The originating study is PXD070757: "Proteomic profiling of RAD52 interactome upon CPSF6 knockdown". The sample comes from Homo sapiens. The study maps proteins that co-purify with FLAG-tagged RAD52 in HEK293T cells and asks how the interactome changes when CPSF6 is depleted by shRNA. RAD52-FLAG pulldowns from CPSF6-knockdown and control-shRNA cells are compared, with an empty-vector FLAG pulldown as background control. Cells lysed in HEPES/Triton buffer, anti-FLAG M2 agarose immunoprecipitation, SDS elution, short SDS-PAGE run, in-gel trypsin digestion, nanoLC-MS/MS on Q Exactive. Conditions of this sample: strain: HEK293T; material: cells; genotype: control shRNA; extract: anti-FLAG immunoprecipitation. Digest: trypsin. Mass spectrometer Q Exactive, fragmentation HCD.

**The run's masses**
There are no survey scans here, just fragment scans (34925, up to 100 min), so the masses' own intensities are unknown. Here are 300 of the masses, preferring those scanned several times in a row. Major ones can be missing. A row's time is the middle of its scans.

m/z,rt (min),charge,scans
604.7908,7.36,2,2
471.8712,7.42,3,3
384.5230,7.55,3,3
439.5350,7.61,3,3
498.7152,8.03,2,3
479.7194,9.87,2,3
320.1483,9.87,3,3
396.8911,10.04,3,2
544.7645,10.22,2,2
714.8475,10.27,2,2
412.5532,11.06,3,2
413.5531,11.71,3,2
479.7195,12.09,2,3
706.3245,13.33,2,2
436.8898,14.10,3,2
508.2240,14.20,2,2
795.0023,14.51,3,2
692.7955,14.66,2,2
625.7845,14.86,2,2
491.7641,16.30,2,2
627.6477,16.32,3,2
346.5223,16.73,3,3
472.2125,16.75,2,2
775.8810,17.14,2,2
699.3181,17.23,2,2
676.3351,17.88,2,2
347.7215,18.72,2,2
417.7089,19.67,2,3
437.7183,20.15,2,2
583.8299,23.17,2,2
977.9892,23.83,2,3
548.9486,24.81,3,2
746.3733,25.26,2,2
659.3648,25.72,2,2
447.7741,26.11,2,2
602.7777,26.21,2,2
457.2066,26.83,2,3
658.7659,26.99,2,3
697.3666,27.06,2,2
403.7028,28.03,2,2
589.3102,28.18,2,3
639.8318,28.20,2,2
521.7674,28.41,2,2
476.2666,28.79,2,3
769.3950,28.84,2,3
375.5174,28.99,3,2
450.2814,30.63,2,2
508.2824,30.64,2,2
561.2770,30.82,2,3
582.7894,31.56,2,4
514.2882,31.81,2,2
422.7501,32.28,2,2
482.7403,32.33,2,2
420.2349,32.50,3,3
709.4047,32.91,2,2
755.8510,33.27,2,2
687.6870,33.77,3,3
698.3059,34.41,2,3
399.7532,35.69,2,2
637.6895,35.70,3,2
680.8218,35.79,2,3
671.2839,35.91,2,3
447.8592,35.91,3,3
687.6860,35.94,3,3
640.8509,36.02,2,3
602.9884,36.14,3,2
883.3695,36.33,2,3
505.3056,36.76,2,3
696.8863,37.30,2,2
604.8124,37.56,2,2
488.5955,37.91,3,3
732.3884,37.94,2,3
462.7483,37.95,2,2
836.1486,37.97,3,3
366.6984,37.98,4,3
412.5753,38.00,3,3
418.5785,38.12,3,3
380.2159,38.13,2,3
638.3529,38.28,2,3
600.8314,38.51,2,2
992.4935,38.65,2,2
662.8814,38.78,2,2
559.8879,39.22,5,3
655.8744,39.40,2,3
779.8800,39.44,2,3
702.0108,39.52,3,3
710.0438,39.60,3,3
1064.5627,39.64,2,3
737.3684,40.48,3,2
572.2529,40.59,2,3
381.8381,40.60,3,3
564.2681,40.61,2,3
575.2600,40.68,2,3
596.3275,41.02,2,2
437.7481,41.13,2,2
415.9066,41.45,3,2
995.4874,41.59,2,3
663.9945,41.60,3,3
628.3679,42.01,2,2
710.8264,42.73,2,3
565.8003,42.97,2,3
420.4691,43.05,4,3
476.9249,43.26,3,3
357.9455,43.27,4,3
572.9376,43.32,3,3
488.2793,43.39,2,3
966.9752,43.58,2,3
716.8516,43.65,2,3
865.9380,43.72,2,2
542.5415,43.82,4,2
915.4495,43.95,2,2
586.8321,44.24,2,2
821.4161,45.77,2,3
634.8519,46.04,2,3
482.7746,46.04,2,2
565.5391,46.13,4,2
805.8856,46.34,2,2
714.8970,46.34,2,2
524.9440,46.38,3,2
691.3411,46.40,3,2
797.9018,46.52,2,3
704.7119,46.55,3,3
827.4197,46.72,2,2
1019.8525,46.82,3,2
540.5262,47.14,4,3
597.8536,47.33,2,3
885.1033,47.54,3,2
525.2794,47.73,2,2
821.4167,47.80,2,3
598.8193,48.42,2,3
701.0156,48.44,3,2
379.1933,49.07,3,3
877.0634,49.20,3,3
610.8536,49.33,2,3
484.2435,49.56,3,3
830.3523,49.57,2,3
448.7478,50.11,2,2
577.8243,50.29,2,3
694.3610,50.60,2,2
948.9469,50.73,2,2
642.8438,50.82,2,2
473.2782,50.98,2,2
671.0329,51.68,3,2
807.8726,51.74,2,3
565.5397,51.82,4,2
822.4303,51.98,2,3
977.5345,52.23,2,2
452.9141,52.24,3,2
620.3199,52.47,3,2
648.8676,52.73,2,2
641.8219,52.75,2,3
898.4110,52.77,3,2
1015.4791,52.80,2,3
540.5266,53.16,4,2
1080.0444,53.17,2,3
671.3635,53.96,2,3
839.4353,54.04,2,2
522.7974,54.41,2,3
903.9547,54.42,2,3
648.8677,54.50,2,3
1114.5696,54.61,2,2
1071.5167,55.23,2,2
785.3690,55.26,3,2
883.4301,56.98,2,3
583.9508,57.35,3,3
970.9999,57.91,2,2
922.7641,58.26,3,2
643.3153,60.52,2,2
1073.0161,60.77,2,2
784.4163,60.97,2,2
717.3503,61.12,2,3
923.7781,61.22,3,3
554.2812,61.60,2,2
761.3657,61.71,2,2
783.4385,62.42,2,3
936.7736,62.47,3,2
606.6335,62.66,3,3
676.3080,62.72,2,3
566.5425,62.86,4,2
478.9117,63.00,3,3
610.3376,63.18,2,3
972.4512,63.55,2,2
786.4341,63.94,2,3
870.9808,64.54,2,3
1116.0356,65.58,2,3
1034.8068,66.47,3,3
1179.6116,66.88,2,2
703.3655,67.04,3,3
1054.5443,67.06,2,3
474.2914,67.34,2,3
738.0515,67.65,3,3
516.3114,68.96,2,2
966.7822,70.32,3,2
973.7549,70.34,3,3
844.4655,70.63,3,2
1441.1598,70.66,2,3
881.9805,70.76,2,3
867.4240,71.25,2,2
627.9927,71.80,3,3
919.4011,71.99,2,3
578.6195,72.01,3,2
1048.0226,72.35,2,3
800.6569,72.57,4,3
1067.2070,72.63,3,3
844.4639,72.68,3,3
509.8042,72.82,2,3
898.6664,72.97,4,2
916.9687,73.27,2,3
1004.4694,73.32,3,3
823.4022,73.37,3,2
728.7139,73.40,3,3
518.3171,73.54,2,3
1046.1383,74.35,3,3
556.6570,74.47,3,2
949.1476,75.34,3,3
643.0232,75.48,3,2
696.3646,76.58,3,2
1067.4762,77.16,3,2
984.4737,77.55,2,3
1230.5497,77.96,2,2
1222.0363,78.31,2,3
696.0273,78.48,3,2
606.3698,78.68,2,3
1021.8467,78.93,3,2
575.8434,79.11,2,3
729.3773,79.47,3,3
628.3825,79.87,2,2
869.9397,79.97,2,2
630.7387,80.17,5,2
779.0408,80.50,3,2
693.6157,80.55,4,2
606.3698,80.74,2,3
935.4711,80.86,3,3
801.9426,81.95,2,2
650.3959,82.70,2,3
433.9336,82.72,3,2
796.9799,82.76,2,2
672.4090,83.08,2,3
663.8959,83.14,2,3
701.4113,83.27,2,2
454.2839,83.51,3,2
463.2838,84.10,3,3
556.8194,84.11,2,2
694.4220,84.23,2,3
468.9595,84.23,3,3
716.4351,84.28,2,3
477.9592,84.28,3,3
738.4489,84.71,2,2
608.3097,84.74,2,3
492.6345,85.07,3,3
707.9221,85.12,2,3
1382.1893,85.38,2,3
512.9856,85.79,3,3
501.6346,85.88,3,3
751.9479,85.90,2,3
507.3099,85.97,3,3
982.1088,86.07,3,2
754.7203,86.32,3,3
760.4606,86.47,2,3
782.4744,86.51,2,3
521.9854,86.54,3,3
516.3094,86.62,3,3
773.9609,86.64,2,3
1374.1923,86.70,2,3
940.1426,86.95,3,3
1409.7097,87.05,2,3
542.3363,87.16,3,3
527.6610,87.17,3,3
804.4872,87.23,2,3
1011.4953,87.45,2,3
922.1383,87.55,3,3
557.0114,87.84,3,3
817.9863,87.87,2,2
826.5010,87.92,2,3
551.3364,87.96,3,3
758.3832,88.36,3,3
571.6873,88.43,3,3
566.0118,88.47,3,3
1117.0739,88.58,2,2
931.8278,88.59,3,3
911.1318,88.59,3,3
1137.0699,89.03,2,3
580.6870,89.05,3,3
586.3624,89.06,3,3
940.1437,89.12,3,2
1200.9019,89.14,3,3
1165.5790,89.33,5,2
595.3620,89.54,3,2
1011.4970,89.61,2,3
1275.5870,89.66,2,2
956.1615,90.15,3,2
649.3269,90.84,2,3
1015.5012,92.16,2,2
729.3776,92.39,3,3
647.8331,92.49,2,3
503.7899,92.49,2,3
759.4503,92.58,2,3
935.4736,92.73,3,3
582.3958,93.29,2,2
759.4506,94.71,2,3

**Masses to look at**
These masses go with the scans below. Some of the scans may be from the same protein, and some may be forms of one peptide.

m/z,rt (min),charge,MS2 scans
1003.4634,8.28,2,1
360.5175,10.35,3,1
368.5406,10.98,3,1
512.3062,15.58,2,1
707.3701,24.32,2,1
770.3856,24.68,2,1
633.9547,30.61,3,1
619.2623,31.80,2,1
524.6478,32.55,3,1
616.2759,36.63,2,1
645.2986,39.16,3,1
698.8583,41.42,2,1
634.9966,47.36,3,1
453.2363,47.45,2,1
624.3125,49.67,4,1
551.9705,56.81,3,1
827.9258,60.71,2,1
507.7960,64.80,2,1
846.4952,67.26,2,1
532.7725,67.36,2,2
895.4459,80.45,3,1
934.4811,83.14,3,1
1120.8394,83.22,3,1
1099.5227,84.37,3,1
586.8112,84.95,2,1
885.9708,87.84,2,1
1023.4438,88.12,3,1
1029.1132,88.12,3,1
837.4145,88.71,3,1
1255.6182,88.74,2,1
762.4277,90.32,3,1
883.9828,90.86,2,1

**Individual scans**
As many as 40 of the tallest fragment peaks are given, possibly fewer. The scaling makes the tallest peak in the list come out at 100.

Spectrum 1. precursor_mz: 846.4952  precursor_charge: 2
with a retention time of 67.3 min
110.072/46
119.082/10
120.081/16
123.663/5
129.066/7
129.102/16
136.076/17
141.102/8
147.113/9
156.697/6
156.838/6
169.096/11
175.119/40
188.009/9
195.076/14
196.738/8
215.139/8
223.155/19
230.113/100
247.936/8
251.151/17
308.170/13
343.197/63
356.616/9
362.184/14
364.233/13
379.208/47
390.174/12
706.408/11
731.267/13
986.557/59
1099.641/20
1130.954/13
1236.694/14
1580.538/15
Hits:
- TQLLHLGLTQGLIER, good, 90%
Source protein: Kelch domain-containing protein 10 (KLHDC10, Q6PID8)
Matched peaks:
| m/z | ion |
|---|---|
| 230.113 | b2 |
| 343.197 | b3 |
| 986.557 | y9 |
| 110.072 | imm. H |
| 175.119 | y1 |
| 1099.641 | y10 |
| 223.155 | int LH-CO |
| 251.151 | int LH |
| 1236.694 | y11 |
| 308.170 | int HLG |
| 364.233 | int LLH |
| 215.139 | int LT |

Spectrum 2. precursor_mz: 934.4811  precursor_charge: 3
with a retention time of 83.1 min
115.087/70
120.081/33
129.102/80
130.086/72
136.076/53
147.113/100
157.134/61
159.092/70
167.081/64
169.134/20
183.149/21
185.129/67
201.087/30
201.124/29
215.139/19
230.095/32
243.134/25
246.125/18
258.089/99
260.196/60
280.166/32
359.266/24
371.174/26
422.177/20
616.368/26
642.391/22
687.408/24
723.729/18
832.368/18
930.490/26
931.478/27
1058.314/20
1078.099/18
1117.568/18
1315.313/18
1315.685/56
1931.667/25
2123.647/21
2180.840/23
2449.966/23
Hits:
- LALSTRPSGFLGDPC(+57.02)LWDQAEQVLK, good, 90%
Source protein: Threonine--tRNA ligase, mitochondrial (TARS2, Q9BW92)
Matched peaks:
| m/z | ion |
|---|---|
| 147.113 | y1 |
| 258.089 | int PC(+57.02) |
| 129.102 | y1-H2O |
| 130.086 | y1-NH3 |
| 159.092 | imm. W |
| 185.129 | b2 |
| 157.134 | a2 |
| 260.196 | y2 |
| 1315.685 | b13 |
| 120.081 | imm. F |
| 230.095 | int PC(+57.02)-CO |
| 201.087 | int AE |
| 201.124 | int LS |
| 371.174 | int PC(+57.02)L |
| 616.368 | y5 |
| 930.490 | y8 |
| 359.266 | y3 |
| 687.408 | y6 |
| 642.391 | b6 |

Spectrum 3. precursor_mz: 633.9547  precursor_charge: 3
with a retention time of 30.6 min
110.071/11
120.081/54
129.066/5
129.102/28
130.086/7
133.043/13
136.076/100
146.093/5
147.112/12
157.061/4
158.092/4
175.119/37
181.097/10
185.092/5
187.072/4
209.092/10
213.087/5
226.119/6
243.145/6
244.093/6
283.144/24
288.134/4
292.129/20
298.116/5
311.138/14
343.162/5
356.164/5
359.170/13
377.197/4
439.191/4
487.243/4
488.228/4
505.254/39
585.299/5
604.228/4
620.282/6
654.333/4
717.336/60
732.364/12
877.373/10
Hits:
- NKNEVFYQC(+57.02)PDQMAR, firm, 98%
Source protein: F-box only protein 3 (FBXO3, Q9UK99)
Matched peaks:
| m/z | ion |
|---|---|
| 136.076 | imm. Y |
| 717.336 | y6 |
| 120.081 | imm. F |
| 505.254 | y4 |
| 175.119 | y1 |
| 283.144 | int FY-CO |
| 292.129 | int YQ |
| 311.138 | int FY |
| 133.043 | imm. C(cam) |
| 359.170 | y6 2+ |
| 732.364 | b6 |
| 877.373 | y7 |
| 244.093 | int NE |
| 620.282 | y5 |
| 243.145 | b2 |
| 226.119 | b2-NH3 |
| 213.087 | int PD |
| 343.162 | int NEV |
| 585.299 | b5 |
| 185.092 | int PD-CO |
| 487.243 | y4-H2O |
| 488.228 | y4-NH3 |
| 439.191 | y7 2+ |
| 158.092 | y1-NH3 |
| 377.197 | y3 |

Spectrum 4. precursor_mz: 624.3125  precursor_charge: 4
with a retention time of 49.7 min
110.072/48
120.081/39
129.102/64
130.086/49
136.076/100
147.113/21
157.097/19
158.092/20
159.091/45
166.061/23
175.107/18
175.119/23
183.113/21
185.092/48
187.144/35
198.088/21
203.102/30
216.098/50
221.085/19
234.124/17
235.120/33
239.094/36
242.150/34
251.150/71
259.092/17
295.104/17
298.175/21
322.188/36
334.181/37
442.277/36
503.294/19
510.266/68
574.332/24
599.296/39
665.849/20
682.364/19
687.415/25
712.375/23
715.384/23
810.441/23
Hits:
- IHAYNLETNAWEEIATKPHEK, good, 90%
Source protein: Kelch domain-containing protein 10 (KLHDC10, Q6PID8)
Matched peaks:
| m/z | ion |
|---|---|
| 136.076 | imm. Y |
| 251.150 | b2 |
| 510.266 | y4 |
| 129.102 | y1-H2O |
| 216.098 | int TN |
| 130.086 | y1-NH3 |
| 110.072 | imm. H |
| 159.091 | imm. W |
| 599.296 | b5 |
| 322.188 | b3 |
| 235.120 | int PH |
| 810.441 | y7 |
| 712.375 | b6 |
| 147.113 | y1 |
| 198.088 | int TN-H2O |
| 259.092 | int EE |
| 234.124 | b4-H2O 2+ |

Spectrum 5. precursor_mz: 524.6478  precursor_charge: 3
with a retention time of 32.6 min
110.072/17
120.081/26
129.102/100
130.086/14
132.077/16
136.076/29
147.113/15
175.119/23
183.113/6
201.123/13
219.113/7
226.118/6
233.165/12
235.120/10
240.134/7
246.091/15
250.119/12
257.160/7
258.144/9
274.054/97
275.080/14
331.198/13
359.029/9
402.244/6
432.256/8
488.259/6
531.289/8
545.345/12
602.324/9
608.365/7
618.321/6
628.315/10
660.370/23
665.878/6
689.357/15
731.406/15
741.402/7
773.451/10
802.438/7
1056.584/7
Hits:
- LKDLYIRPNIAQK, good, 90%
Source protein: FACT complex subunit SPT16 (SUPT16H, Q9Y5B9)
Matched peaks:
| m/z | ion |
|---|---|
| 129.102 | y1-H2O |
| 136.076 | imm. Y |
| 147.113 | y1 |
| 130.086 | y1-NH3 |
| 258.144 | y2-NH3 |
| 257.160 | y2-H2O |
| 608.365 | y10 2+ |
| 665.878 | y11 2+ |

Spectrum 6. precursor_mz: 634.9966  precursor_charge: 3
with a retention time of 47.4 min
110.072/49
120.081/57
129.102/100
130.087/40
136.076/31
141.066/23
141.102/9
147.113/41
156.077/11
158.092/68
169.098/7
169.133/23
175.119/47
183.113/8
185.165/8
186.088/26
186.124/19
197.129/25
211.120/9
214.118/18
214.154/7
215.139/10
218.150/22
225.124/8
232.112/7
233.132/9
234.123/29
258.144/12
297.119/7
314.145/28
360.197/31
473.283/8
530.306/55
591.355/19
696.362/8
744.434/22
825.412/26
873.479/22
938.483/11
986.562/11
Hits:
- NAQLDC(+57.02)SKLETLGIGQR, firm, 99%
Source protein: Methionine adenosyltransferase 2 subunit beta (MAT2B, Q9NZL9)
Matched peaks:
| m/z | ion |
|---|---|
| 158.092 | a2 |
| 530.306 | y5 |
| 175.119 | y1 |
| 360.197 | y3 |
| 314.145 | b3 |
| 186.088 | b2 |
| 873.479 | y8 |
| 744.434 | y7 |
| 986.562 | y9 |
| 473.283 | y4 |
| 297.119 | b3-NH3 |

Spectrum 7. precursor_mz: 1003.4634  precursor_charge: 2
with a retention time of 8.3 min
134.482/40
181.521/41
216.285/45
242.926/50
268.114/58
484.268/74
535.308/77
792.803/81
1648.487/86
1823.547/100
Hits:
- EFQQNNWHAVGC(+57.02)GFRR, tentative, 60%
- other, tentative, 40%
Source protein: Methionine adenosyltransferase 2 subunit beta (MAT2B, Q9NZL9), if the peptide is right
Matched peaks:
| m/z | ion |
|---|---|
| 535.308 | y4 |

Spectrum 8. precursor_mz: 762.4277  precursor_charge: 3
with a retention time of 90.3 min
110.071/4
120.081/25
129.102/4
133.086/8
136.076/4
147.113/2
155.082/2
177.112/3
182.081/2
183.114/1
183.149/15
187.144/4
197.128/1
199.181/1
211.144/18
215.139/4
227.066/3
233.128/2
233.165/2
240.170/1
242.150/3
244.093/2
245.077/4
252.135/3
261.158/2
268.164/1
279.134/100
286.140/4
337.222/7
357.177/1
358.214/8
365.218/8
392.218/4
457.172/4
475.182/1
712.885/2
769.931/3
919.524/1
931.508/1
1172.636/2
Hits:
- LQDAVLGAAHPVPPGLPLFLPY, good, 90%
Source protein: Programmed cell death protein 2-like (PDCD2L, Q9BRP1)
Matched peaks:
| m/z | ion |
|---|---|
| 279.134 | y2 |
| 120.081 | imm. F |
| 211.144 | int LP |
| 183.149 | int LP-CO |
| 365.218 | int PPGL |
| 358.214 | int PLF |
| 136.076 | imm. Y |
| 392.218 | y3 |
| 286.140 | int DAV |
| 110.071 | imm. H |
| 242.150 | b2 |
| 252.135 | int PPG |
| 233.165 | int LF-CO |
| 261.158 | int LF |
| 155.082 | int PG |
| 182.081 | y1 |
| 244.093 | int QD |
| 1172.636 | b12 |
| 919.524 | y8 |
| 197.128 | int PV |
| 268.164 | int PGL |
| 357.177 | b3 |

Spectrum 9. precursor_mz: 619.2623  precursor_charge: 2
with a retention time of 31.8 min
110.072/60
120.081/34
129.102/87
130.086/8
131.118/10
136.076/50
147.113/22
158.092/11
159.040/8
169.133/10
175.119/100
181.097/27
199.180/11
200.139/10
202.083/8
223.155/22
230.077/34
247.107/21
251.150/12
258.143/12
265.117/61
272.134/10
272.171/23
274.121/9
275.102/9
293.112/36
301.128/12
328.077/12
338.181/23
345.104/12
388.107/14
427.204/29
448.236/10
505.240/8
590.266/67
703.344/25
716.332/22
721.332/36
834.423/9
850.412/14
Hits: no confident match

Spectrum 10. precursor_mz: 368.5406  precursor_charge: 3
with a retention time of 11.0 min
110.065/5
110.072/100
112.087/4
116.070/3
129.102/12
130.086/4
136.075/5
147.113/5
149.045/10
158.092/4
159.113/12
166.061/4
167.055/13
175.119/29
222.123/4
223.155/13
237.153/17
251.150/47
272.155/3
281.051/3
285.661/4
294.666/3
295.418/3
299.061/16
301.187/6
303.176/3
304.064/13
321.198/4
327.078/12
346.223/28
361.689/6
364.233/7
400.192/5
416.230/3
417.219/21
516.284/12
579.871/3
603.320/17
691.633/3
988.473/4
Hits:
- HLLHSVNQR, firm, 99%
Source protein: Kelch domain-containing protein 2 (KLHDC2, Q9Y2U9)
Matched peaks:
| m/z | ion |
|---|---|
| 110.072 | imm. H |
| 251.150 | b2 |
| 175.119 | y1 |
| 346.223 | b3-H2O |
| 417.219 | y3 |
| 603.320 | y5 |
| 223.155 | a2 |
| 516.284 | y4 |
| 364.233 | b3 |
| 361.689 | y6-H2O 2+ |
| 400.192 | y3-NH3 |
| 285.661 | b5-H2O 2+ |
| 112.087 | imm. R-NH3 |
| 158.092 | y1-NH3 |
| 294.666 | b5 2+ |
| 303.176 | y2 |

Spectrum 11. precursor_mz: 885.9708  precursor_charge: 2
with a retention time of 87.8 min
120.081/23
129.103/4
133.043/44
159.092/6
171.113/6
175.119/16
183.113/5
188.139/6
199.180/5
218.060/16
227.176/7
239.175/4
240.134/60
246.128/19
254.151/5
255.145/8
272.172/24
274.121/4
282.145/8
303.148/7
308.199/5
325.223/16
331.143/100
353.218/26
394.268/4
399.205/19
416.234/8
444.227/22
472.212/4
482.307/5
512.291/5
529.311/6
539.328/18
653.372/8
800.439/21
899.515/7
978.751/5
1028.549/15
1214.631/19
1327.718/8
Hits:
- LGC(+57.02)LIWEVFNGPLPR, firm, 99%
Source protein: N-terminal kinase-like protein (SCYL1, Q96KG9)
Matched peaks:
| m/z | ion |
|---|---|
| 331.143 | b3 |
| 133.043 | imm. C(cam) |
| 272.172 | y2 |
| 120.081 | imm. F |
| 444.227 | b4 |
| 800.439 | y7 |
| 1214.631 | y10 |
| 246.128 | int C(+57.02)L-CO |
| 539.328 | y5 |
| 218.060 | int GC(+57.02) |
| 175.119 | y1 |
| 1028.549 | y9 |
| 1327.718 | y11 |
| 653.372 | y6 |
| 255.145 | y2-NH3 |
| 416.234 | a4 |
| 899.515 | y8 |
| 227.176 | int LI |
| 303.148 | a3 |
| 171.113 | b2 |
| 159.092 | imm. W |
| 199.180 | int LI-CO |
| 308.199 | int PLP |
| 482.307 | y4 |
| 274.121 | int C(+57.02)L |

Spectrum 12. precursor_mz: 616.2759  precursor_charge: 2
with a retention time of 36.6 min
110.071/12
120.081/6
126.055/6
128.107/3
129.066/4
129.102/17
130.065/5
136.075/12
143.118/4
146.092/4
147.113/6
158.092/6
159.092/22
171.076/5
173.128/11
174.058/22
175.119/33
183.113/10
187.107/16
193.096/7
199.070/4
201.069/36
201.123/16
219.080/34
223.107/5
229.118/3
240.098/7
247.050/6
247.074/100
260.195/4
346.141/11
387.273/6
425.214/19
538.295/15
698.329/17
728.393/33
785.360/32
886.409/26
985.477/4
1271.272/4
Hits:
- MDVTSC(+57.02)ISYR, firm, 99%
Source protein: Influenza virus NS1A-binding protein (IVNS1ABP, Q9Y6Y0)
Matched peaks:
| m/z | ion |
|---|---|
| 247.074 | b2 |
| 219.080 | a2 |
| 175.119 | y1 |
| 785.360 | y6 |
| 886.409 | y7 |
| 425.214 | y3 |
| 698.329 | y5 |
| 201.123 | int VT |
| 538.295 | y4 |
| 136.075 | imm. Y |
| 173.128 | int VT-CO |
| 346.141 | b3 |
| 183.113 | int VT-H2O |
| 158.092 | y1-NH3 |
| 985.477 | y8 |

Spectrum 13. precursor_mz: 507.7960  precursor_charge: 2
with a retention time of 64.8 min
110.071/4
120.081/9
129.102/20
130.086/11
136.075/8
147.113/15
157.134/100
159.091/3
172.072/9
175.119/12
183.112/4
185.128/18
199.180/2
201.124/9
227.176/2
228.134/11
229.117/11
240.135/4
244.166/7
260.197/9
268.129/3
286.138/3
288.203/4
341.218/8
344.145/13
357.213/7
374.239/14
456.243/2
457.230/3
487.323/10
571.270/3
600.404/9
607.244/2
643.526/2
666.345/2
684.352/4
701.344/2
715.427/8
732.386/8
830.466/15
Hits:
- ALDDILNLK, firm, 99%
Source protein: Inhibitor of nuclear factor kappa-B kinase subunit beta (IKBKB, O14920)
Matched peaks:
| m/z | ion |
|---|---|
| 157.134 | a2 |
| 129.102 | y1-H2O |
| 185.128 | b2 |
| 147.113 | y1 |
| 830.466 | y7 |
| 374.239 | y3 |
| 344.145 | int LDD |
| 130.086 | y1-NH3 |
| 229.117 | int LD |
| 228.134 | int LN |
| 487.323 | y4 |
| 260.197 | y2 |
| 600.404 | y5 |
| 201.124 | int LD-CO |
| 341.218 | int ILN |
| 244.166 | y4 2+ |
| 357.213 | y3-NH3 |
| 457.230 | int LDDI |
| 456.243 | int DILN |
| 199.180 | int IL-CO |
| 227.176 | int IL |

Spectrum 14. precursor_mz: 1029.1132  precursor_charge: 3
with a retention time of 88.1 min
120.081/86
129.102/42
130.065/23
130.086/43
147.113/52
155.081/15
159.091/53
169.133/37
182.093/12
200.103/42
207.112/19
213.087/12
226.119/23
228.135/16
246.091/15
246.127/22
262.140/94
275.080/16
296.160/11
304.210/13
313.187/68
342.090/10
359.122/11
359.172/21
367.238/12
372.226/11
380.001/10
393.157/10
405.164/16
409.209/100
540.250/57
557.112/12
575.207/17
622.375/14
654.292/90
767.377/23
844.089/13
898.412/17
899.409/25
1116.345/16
Hits:
- QALVNC(+57.02)NWSSFNDETC(+57.02)LM(+15.99)MINMFDK picked at isotope +1, fair, 80%
- other, speculative, 20%
Source protein: Peflin (PEF1, Q9UBV8), if the peptide is right
Matched peaks:
| m/z | ion |
|---|---|
| 409.209 | y3 |
| 262.140 | y2 |
| 654.292 | y5 |
| 120.081 | imm. F |
| 313.187 | b3 |
| 540.250 | y4 |
| 159.091 | imm. W |
| 147.113 | y1 |
| 130.086 | y1-NH3 |
| 200.103 | b2 |
| 129.102 | y1-H2O |
| 899.409 | y7 M+1 |
| 767.377 | y6 |
| 359.172 | int MIN |
| 575.207 | int NC(+57.02)NW |
| 898.412 | y7 |
| 228.135 | int IN |
| 275.080 | int NC(+57.02) |
| 246.091 | int NM |
| 182.093 | b2-H2O |
| 359.122 | int NDE |
| 296.160 | b3-NH3 |
| 393.157 | int NMF |

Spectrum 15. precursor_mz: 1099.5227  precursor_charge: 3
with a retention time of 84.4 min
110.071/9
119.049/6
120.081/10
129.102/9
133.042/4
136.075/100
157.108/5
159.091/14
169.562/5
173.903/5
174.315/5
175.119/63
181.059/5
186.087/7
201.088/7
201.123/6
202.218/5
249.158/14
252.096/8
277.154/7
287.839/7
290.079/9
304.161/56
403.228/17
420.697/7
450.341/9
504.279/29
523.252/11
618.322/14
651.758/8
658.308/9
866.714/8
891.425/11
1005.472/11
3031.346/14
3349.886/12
Hits:
- HQSAVC(+57.02)ELGGYLYIIGGAESWNC(+57.02)LNTVER, good, 90%
Source protein: Influenza virus NS1A-binding protein (IVNS1ABP, Q9Y6Y0)
Matched peaks:
| m/z | ion |
|---|---|
| 136.075 | imm. Y |
| 175.119 | y1 |
| 304.161 | y2 |
| 504.279 | y4 |
| 403.228 | y3 |
| 249.158 | int YL-CO |
| 159.091 | imm. W |
| 618.322 | y5 |
| 1005.472 | y8 |
| 891.425 | y7 |
| 110.071 | imm. H |
| 290.079 | int C(+57.02)E |
| 658.308 | b12 2+ |
| 201.088 | int AE |
| 277.154 | int YL |
| 186.087 | int GGA |
| 201.123 | int TV |
| 157.108 | y1-H2O |
| 133.042 | imm. C(cam) |

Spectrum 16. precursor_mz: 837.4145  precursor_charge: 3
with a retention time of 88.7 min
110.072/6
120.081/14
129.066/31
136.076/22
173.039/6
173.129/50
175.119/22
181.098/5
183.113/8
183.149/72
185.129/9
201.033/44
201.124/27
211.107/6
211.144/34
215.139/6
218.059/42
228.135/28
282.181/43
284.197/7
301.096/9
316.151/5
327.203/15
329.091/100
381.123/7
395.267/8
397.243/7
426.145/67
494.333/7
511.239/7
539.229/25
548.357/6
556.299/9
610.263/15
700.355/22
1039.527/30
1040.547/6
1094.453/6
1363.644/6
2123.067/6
Hits:
- C(+39.99)GQPLALVVQVYC(+57.02)PLEGSPFHR, tentative, 40%
- other, tentative, 60%
Source protein: Programmed cell death protein 2-like (PDCD2L, Q9BRP1), if the peptide is right
Matched peaks:
| m/z | ion |
|---|---|
| 329.091 | b3 |
| 183.149 | int PL-CO |
| 426.145 | b4 |
| 201.033 | b2 |
| 282.181 | int PLA |
| 211.144 | int PL |
| 1039.527 | y9 |
| 228.135 | int VQ |
| 539.229 | b5 |
| 175.119 | y1 |
| 700.355 | y6 |
| 136.076 | imm. Y |
| 610.263 | b6 |
| 327.203 | int VVQ |
| 120.081 | imm. F |
| 556.299 | y4 |
| 301.096 | a3 |
| 185.129 | int LA |
| 395.267 | int PLAL |
| 284.197 | int ALV |
| 494.333 | int PLALV |
| 110.072 | imm. H |
| 173.039 | a2 |

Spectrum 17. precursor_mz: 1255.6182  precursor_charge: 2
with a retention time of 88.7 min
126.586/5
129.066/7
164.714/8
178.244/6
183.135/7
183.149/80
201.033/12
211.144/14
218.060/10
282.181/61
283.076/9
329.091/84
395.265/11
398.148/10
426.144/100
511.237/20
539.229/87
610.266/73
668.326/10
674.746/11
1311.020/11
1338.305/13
Hits:
- C(+39.99)GQPLALVVQVYC(+57.02)PLEGSPFHR, tentative, 40%
- other, tentative, 60%
Source protein: Programmed cell death protein 2-like (PDCD2L, Q9BRP1), if the peptide is right
Matched peaks:
| m/z | ion |
|---|---|
| 426.144 | b4 |
| 539.229 | b5 |
| 329.091 | b3 |
| 183.149 | int PL-CO |
| 610.266 | b6 |
| 282.181 | int PLA |
| 511.237 | a5 |
| 211.144 | int PL |
| 201.033 | b2 |
| 395.265 | int PLAL |
| 398.148 | a4 |

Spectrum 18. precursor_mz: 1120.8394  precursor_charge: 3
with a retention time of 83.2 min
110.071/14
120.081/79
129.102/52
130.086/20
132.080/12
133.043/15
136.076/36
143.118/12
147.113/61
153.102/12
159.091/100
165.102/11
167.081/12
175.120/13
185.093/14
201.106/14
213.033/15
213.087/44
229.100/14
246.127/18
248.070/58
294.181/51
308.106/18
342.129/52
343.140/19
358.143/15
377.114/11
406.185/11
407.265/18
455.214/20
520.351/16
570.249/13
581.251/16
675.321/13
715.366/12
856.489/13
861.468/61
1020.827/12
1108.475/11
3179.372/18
Hits:
- SC(+57.02)WPPNHQTPMEEFC(+57.02)IIQEDPDELLFK, good, 90%
Source protein: Programmed cell death protein 2-like (PDCD2L, Q9BRP1)
Matched peaks:
| m/z | ion |
|---|---|
| 159.091 | imm. W |
| 120.081 | imm. F |
| 147.113 | y1 |
| 861.468 | y7 |
| 248.070 | b2 |
| 342.129 | int EDP |
| 129.102 | y1-H2O |
| 294.181 | y2 |
| 213.087 | int DP |
| 455.214 | int PDEL |
| 130.086 | y1-NH3 |
| 407.265 | y3 |
| 308.106 | int FC(+57.02) |
| 520.351 | y4 |
| 358.143 | int PME |
| 133.043 | imm. C(cam) |
| 201.106 | int PM-CO |
| 229.100 | int PM |
| 110.071 | imm. H |
| 185.093 | int DP-CO |
| 675.321 | int PPNHQT |
| 715.366 | int PDELLF |

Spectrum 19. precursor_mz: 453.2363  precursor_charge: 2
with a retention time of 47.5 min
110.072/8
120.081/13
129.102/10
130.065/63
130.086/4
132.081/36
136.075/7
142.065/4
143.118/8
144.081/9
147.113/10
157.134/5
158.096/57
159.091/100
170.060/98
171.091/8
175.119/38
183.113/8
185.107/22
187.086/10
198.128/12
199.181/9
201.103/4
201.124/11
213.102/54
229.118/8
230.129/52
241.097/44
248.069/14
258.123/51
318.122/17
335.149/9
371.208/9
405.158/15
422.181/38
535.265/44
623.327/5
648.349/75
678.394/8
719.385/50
Hits:
- WALLSC(+57.02)R, firm, 99%
Source protein: Kelch domain-containing protein 10 (KLHDC10, Q6PID8)
Matched peaks:
| m/z | ion |
|---|---|
| 159.091 | imm. W |
| 648.349 | y5 |
| 230.129 | a2 |
| 258.123 | b2 |
| 719.385 | y6 |
| 535.265 | y4 |
| 175.119 | y1 |
| 422.181 | y3 |
| 318.122 | y2-NH3 |
| 405.158 | y3-NH3 |
| 248.069 | int SC(+57.02) |
| 201.124 | int LS |
| 371.208 | b3 |
| 335.149 | y2 |
| 183.113 | int LS-H2O |

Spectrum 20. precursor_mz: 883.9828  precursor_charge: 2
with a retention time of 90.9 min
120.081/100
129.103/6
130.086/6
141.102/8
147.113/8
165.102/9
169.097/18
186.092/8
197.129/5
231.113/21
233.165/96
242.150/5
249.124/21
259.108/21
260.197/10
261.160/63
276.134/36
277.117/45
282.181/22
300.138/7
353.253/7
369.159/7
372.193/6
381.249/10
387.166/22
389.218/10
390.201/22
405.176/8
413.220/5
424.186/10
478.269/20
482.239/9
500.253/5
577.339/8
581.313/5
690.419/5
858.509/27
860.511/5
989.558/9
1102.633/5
Hits:
- IFEFQLMPALVSMLK, firm, 99%
Source protein: Programmed cell death protein 2-like (PDCD2L, Q9BRP1)
Matched peaks:
| m/z | ion |
|---|---|
| 120.081 | imm. F |
| 233.165 | a2 |
| 261.160 | b2 |
| 277.117 | int FE |
| 276.134 | int FQ |
| 858.509 | y8 |
| 390.201 | b3 |
| 387.166 | int EFQ-H2O |
| 282.181 | int PAL |
| 249.124 | int FE-CO |
| 259.108 | int FE-H2O |
| 478.269 | y4 |
| 169.097 | int PA |
| 424.186 | int FEF |
| 389.218 | int FQL |
| 381.249 | int PALV |
| 260.197 | y2 |
| 989.558 | y9 |
| 577.339 | y5 |
| 147.113 | y1 |
| 405.176 | int EFQ |
| 141.102 | int PA-CO |
| 300.138 | int MPA |
| 372.193 | b3-H2O |
| 130.086 | y1-NH3 |
| 129.103 | y1-H2O |
| 1102.633 | y10 |
| 242.150 | int QL |
| 690.419 | y6 |
| 413.220 | int LMPA |

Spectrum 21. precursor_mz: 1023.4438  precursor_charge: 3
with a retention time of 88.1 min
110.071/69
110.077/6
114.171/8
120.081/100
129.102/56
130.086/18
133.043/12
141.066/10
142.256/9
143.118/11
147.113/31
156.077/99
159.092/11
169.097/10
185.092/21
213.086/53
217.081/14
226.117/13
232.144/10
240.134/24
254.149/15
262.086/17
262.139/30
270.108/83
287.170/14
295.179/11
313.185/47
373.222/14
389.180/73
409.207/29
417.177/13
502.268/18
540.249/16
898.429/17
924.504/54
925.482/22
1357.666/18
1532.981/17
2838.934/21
Hits:
- QALVNC(+57.02)NWSSFNDETC(+57.02)LMMINMFDK, good, 90%
Source protein: Peflin (PEF1, Q9UBV8)
Matched peaks:
| m/z | ion |
|---|---|
| 120.081 | imm. F |
| 129.102 | y1-H2O |
| 313.185 | b3 |
| 147.113 | y1 |
| 262.139 | y2 |
| 409.207 | y3 |
| 130.086 | y1-NH3 |
| 540.249 | y4 |
| 133.043 | imm. C(cam) |
| 295.179 | b3-H2O |
| 159.092 | imm. W |

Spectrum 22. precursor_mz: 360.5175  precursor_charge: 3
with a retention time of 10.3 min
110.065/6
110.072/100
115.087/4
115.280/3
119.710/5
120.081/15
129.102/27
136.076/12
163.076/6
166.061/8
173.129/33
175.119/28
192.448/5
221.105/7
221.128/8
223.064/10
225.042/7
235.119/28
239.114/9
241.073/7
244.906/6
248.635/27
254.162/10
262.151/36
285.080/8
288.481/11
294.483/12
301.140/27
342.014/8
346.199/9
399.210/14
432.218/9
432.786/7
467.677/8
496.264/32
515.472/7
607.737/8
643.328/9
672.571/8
Hits:
- TPHTFPHSR, firm, 99%
Source protein: Pericentriolar material 1 protein (PCM1, Q15154)
Matched peaks:
| m/z | ion |
|---|---|
| 110.072 | imm. H |
| 262.151 | y2 |
| 496.264 | y4 |
| 175.119 | y1 |
| 235.119 | int PH |
| 248.635 | y4 2+ |
| 120.081 | imm. F |
| 399.210 | y3 |
| 294.483 | y7 3+ |
| 239.114 | int HT |
| 432.218 | y7-H2O 2+ |
| 643.328 | y5 |
| 221.105 | int HT-H2O |

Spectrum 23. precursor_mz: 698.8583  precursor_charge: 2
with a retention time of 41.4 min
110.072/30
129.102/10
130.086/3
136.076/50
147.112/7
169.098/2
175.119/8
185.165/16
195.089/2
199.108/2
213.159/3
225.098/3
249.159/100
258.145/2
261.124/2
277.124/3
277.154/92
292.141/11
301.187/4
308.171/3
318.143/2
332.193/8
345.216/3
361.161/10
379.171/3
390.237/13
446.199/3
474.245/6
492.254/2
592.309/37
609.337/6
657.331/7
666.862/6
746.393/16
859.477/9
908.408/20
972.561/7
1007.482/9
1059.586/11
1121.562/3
Hits:
- LYIVGGSDPYGQK, firm, 99%
Source protein: Influenza virus NS1A-binding protein (IVNS1ABP, Q9Y6Y0)
Matched peaks:
| m/z | ion |
|---|---|
| 249.159 | a2 |
| 277.154 | b2 |
| 136.076 | imm. Y |
| 592.309 | y5 |
| 908.408 | y9 |
| 185.165 | int IV-CO |
| 390.237 | b3 |
| 129.102 | y1-H2O |
| 1007.482 | y10 |
| 332.193 | y3 |
| 147.112 | y1 |
| 130.086 | y1-NH3 |
| 213.159 | int IV |
| 446.199 | y9-NH3 2+ |
| 261.124 | int PY |
| 258.145 | y2-NH3 |
| 318.143 | int PYG |

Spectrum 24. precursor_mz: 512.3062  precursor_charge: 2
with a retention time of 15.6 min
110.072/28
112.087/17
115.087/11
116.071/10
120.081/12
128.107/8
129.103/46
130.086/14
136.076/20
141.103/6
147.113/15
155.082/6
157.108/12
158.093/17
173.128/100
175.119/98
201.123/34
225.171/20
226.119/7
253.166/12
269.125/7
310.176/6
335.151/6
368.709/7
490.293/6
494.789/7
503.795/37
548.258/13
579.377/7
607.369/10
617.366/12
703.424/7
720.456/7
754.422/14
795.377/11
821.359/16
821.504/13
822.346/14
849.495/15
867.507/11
Hits:
- RIHSLLER, firm, 99%
Source protein: Probable ATP-dependent RNA helicase DDX60-like (DDX60L, Q5H9U9)
Matched peaks:
| m/z | ion |
|---|---|
| 175.119 | y1 |
| 503.795 | precursor-NH3 2+ |
| 110.072 | imm. H |
| 112.087 | imm. R-NH3 |
| 158.093 | y1-NH3 |
| 849.495 | b7 |
| 754.422 | y6 |
| 821.504 | a7 |
| 253.166 | b2-NH3 |
| 617.366 | y5 |
| 157.108 | y1-H2O |
| 867.507 | y7 |
| 607.369 | b5 |
| 579.377 | a5 |
| 720.456 | b6 |
| 703.424 | b6-NH3 |
| 368.709 | y6-H2O 2+ |

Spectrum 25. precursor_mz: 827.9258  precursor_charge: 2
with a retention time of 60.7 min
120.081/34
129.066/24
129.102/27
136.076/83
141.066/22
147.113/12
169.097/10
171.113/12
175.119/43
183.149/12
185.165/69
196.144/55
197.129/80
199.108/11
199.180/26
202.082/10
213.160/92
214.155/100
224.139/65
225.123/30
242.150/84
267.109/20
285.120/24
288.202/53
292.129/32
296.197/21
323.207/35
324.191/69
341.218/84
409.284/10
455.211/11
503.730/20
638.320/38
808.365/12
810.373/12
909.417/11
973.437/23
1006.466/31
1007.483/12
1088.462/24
Hits:
- QLVLIDYGDQYTAR, firm, 99%
Source protein: Nucleoside diphosphate kinase homolog 7 (NME7, Q9Y5B8)
Matched peaks:
| m/z | ion |
|---|---|
| 214.155 | a2 |
| 213.160 | int LV |
| 242.150 | b2 |
| 341.218 | b3 |
| 136.076 | imm. Y |
| 185.165 | int LV-CO |
| 324.191 | b3-NH3 |
| 224.139 | b2-H2O |
| 175.119 | y1 |
| 638.320 | y5 |
| 323.207 | b3-H2O |
| 292.129 | int QY |
| 225.123 | b2-NH3 |
| 1088.462 | y9 |
| 973.437 | y8 |
| 810.373 | y7 |

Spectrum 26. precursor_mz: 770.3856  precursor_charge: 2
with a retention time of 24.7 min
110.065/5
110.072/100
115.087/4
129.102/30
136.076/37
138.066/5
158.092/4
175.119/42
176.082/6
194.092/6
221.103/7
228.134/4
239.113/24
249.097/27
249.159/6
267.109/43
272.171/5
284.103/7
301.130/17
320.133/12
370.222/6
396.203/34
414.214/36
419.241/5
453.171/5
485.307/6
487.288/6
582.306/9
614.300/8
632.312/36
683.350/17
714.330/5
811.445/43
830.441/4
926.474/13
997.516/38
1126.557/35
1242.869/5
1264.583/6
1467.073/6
Hits:
- LYHEADKTYMLR, firm, 99%
Source protein: TIP41-like protein (TIPRL, O75663)
Matched peaks:
| m/z | ion |
|---|---|
| 110.072 | imm. H |
| 811.445 | y6 |
| 267.109 | int HE |
| 175.119 | y1 |
| 997.516 | y8 |
| 136.076 | imm. Y |
| 414.214 | b3 |
| 632.312 | y10 2+ |
| 1126.557 | y9 |
| 396.203 | b3-H2O |
| 249.097 | int HE-H2O |
| 239.113 | int HE-CO |
| 301.130 | int YH |
| 683.350 | y5 |
| 926.474 | y7 |
| 582.306 | y4 |
| 614.300 | b5 |
| 249.159 | a2 |
| 419.241 | y3 |
| 453.171 | int HEAD |
| 158.092 | y1-NH3 |

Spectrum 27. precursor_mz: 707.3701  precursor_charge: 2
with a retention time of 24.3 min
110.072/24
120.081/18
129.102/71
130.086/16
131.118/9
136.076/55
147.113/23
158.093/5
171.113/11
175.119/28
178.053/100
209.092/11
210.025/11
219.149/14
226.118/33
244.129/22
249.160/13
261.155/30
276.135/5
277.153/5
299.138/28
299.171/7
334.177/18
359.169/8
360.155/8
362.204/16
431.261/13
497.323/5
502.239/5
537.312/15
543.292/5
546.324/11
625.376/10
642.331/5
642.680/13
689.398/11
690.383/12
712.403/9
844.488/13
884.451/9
Hits:
- YYDKNAIAITNK, good, 90%
Source protein: a variant or close relative of Stromal membrane-associated protein 1 (SMAP1, Q8IYB5)
Matched peaks:
| m/z | ion |
|---|---|
| 129.102 | y1-H2O |
| 136.076 | imm. Y |
| 261.155 | y2 |
| 299.138 | a2 |
| 147.113 | y1 |
| 244.129 | y2-NH3 |
| 362.204 | y3 |
| 130.086 | y1-NH3 |
| 844.488 | y8 |
| 546.324 | y5 |
| 299.171 | int NAI |

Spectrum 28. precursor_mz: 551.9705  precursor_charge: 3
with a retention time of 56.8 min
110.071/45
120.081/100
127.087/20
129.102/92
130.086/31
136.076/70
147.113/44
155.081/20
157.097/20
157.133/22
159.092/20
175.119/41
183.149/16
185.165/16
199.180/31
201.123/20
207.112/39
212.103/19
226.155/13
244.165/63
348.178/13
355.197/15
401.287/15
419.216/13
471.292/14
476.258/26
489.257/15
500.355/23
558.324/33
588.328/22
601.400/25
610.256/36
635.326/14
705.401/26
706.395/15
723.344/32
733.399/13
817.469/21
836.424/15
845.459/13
Hits:
- AAHSNEILIFSVQPK, firm, 99%
Source protein: Kelch domain-containing protein 2 (KLHDC2, Q9Y2U9)
Matched peaks:
| m/z | ion |
|---|---|
| 120.081 | imm. F |
| 129.102 | y1-H2O |
| 244.165 | y2 |
| 110.071 | imm. H |
| 147.113 | y1 |
| 610.256 | b6 |
| 558.324 | y5 |
| 723.344 | b7 |
| 130.086 | y1-NH3 |
| 836.424 | b8 |
| 355.197 | y3-NH3 |
| 471.292 | y4 |
| 226.155 | y2-H2O |

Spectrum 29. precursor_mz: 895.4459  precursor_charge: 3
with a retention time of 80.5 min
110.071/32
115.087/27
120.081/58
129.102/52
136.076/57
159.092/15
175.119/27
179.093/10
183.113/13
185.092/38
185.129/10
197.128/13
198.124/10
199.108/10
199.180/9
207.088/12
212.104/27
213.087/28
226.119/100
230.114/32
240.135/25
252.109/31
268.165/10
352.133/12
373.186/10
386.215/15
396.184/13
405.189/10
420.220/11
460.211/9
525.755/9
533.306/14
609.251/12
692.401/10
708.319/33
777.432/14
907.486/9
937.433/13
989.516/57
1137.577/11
Hits:
- (+57.02)-GHNGWVTQIATTPQFPDMILSASR, speculative, 30%
- GH(+57.02)NGWVTQIATTPQFPDMILSASR, speculative, 5%
- other, fair, 65%
Source protein: Small ribosomal subunit protein RACK1 (RACK1, P63244), if the peptide is right
Matched peaks, taking the likeliest candidate:
| m/z | ion |
|---|---|
| 120.081 | imm. F |
| 989.516 | y9 |
| 708.319 | b6 |
| 110.071 | imm. H |
| 252.109 | b2 |
| 175.119 | y1 |
| 159.092 | imm. W |
| 533.306 | y5 |
| 777.432 | y7 |
| 396.184 | b7-H2O 2+ |
| 937.433 | b8 |
| 609.251 | b5 |
| 420.220 | y4 |
| 405.189 | b7 2+ |
| 373.186 | int PQF |
| 525.755 | b9 2+ |
| 460.211 | b8-H2O 2+ |

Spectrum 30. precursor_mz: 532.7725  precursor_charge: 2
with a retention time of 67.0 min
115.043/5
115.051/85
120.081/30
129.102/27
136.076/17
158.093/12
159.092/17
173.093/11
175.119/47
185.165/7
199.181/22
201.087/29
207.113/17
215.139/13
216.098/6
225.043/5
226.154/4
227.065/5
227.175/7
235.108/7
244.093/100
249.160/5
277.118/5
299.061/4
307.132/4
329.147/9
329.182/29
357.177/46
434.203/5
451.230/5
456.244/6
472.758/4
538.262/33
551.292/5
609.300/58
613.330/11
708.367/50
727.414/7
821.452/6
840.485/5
Hits:
- (+43.01)-AEIEFAVSR, good, 85%
- other, speculative, 15%
Source protein: Leucine-rich repeat and guanylate kinase domain-containing protein (LRGUK, Q96M69)
Matched peaks:
| m/z | ion |
|---|---|
| 244.093 | b2 |
| 115.051 | b1 |
| 708.367 | y6 |
| 175.119 | y1 |
| 357.177 | b3 |
| 120.081 | imm. F |
| 329.182 | a3 |
| 158.093 | y1-NH3 |
| 216.098 | a2 |
| 821.452 | y7 |
| 277.118 | int EF |

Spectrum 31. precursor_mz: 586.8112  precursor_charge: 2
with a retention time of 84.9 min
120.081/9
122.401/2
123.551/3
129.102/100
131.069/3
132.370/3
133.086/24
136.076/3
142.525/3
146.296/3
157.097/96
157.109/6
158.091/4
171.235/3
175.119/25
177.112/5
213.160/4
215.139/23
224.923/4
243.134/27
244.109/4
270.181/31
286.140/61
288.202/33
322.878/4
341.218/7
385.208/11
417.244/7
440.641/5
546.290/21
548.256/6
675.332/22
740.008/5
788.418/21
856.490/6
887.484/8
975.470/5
Hits:
- (+43.01)-IEVLEEELR, good, 85%
- other, speculative, 15%
Source protein: Desmoplakin (DSP, P15924)
Matched peaks:
| m/z | ion |
|---|---|
| 129.102 | a1 |
| 157.097 | b1 |
| 286.140 | b2 |
| 288.202 | y2 |
| 243.134 | int LE |
| 175.119 | y1 |
| 215.139 | int LE-CO |
| 675.332 | y5 |
| 788.418 | y6 |
| 546.290 | y4 |
| 385.208 | b3 |
| 887.484 | y7 |
| 417.244 | y3 |
| 157.109 | y1-H2O |
| 158.091 | y1-NH3 |
| 213.160 | int VL |

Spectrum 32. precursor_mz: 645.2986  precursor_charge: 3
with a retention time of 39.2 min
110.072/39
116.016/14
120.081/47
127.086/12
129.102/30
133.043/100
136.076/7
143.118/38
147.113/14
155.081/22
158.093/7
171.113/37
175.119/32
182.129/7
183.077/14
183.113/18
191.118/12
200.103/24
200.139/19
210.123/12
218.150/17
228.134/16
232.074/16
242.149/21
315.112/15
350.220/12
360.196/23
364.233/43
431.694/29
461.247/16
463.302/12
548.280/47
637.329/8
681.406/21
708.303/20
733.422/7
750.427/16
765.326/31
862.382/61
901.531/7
Hits:
- LLHVFAC(+57.02)AC(+57.02)PGC(+57.02)STGGAR, firm, 99%
Source protein: Programmed cell death protein 2-like (PDCD2L, Q9BRP1)
Matched peaks:
| m/z | ion |
|---|---|
| 133.043 | imm. C(cam) |
| 862.382 | y9 |
| 120.081 | imm. F |
| 548.280 | y6 |
| 364.233 | b3 |
| 110.072 | imm. H |
| 175.119 | y1 |
| 765.326 | y8 |
| 431.694 | y9 2+ |
| 360.196 | y4 |
| 155.081 | int PG |
| 681.406 | b6 |
| 708.303 | y7 |
| 461.247 | y5 |
| 232.074 | int AC(+57.02) |
| 315.112 | int C(+57.02)PG |
| 127.086 | int PG-CO |
| 463.302 | b4 |
| 350.220 | int LHV |
| 158.093 | y1-NH3 |

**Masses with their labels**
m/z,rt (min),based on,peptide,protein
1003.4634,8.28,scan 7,EFQQNNWHAVGC(+57.02)GFRR (uncertain),"MAT2B, if the peptide is right"
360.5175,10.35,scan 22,TPHTFPHSR,PCM1
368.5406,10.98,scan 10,HLLHSVNQR,KLHDC2
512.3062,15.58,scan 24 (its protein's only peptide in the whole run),RIHSLLER,DDX60L (rests on one peptide)
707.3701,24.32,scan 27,YYDKNAIAITNK,a variant or close relative of SMAP1
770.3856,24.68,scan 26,LYHEADKTYMLR,TIPRL
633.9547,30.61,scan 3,NKNEVFYQC(+57.02)PDQMAR,FBXO3
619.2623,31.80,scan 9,unknown,-
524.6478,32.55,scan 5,LKDLYIRPNIAQK,SUPT16H
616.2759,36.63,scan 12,MDVTSC(+57.02)ISYR,IVNS1ABP
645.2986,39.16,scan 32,LLHVFAC(+57.02)AC(+57.02)PGC(+57.02)STGGAR,PDCD2L
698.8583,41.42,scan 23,LYIVGGSDPYGQK,IVNS1ABP
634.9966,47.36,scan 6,NAQLDC(+57.02)SKLETLGIGQR,MAT2B
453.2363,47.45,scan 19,WALLSC(+57.02)R,KLHDC10
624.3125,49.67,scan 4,IHAYNLETNAWEEIATKPHEK,KLHDC10
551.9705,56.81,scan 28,AAHSNEILIFSVQPK,KLHDC2
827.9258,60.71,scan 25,QLVLIDYGDQYTAR,NME7
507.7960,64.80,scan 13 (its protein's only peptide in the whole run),ALDDILNLK,IKBKB (rests on one peptide)
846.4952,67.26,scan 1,TQLLHLGLTQGLIER,KLHDC10
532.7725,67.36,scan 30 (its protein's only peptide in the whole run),(+43.01)-AEIEFAVSR,LRGUK (rests on one peptide)
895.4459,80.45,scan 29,(+57.02)-GHNGWVTQIATTPQFPDMILSASR (only a guess),"RACK1, if the peptide is right"
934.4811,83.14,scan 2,LALSTRPSGFLGDPC(+57.02)LWDQAEQVLK,TARS2
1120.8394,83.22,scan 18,SC(+57.02)WPPNHQTPMEEFC(+57.02)IIQEDPDELLFK,PDCD2L
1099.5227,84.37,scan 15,HQSAVC(+57.02)ELGGYLYIIGGAESWNC(+57.02)LNTVER,IVNS1ABP
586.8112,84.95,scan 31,(+43.01)-IEVLEEELR,DSP
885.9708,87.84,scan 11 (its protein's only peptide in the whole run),LGC(+57.02)LIWEVFNGPLPR,SCYL1 (rests on one peptide)
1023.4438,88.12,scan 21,QALVNC(+57.02)NWSSFNDETC(+57.02)LMMINMFDK,PEF1
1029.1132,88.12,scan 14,QALVNC(+57.02)NWSSFNDETC(+57.02)LM(+15.99)MINMFDK picked at isotope +1 (uncertain),"PEF1, if the peptide is right"
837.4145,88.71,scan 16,C(+39.99)GQPLALVVQVYC(+57.02)PLEGSPFHR (only a guess),"PDCD2L, if the peptide is right"
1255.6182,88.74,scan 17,C(+39.99)GQPLALVVQVYC(+57.02)PLEGSPFHR (only a guess),"PDCD2L, if the peptide is right"
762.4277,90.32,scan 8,LQDAVLGAAHPVPPGLPLFLPY,PDCD2L
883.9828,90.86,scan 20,IFEFQLMPALVSMLK,PDCD2L

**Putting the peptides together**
- Scans 1, 4 and 19: 3 peptides of Kelch domain-containing protein 10 (KLHDC10, Q6PID8). These scans cover residues 194-200, 289-309 and 426-440 of its 442 residues.
- Scans 8, 18, 20 and 32: 4 peptides of Programmed cell death protein 2-like (PDCD2L, Q9BRP1). These scans cover residues 74-91, 167-188, 297-311 and 332-358 of its 358 residues. Scans 16 and 17 may belong here too.
- Scans 10 and 28: 2 peptides of Kelch domain-containing protein 2 (KLHDC2, Q9Y2U9). These scans cover residues 348-362 and 389-397 of its 406 residues.
- Scans 12, 15 and 23: 3 peptides of Influenza virus NS1A-binding protein (IVNS1ABP, Q9Y6Y0). These scans cover residues 129-138, 465-477 and 503-531 of its 642 residues.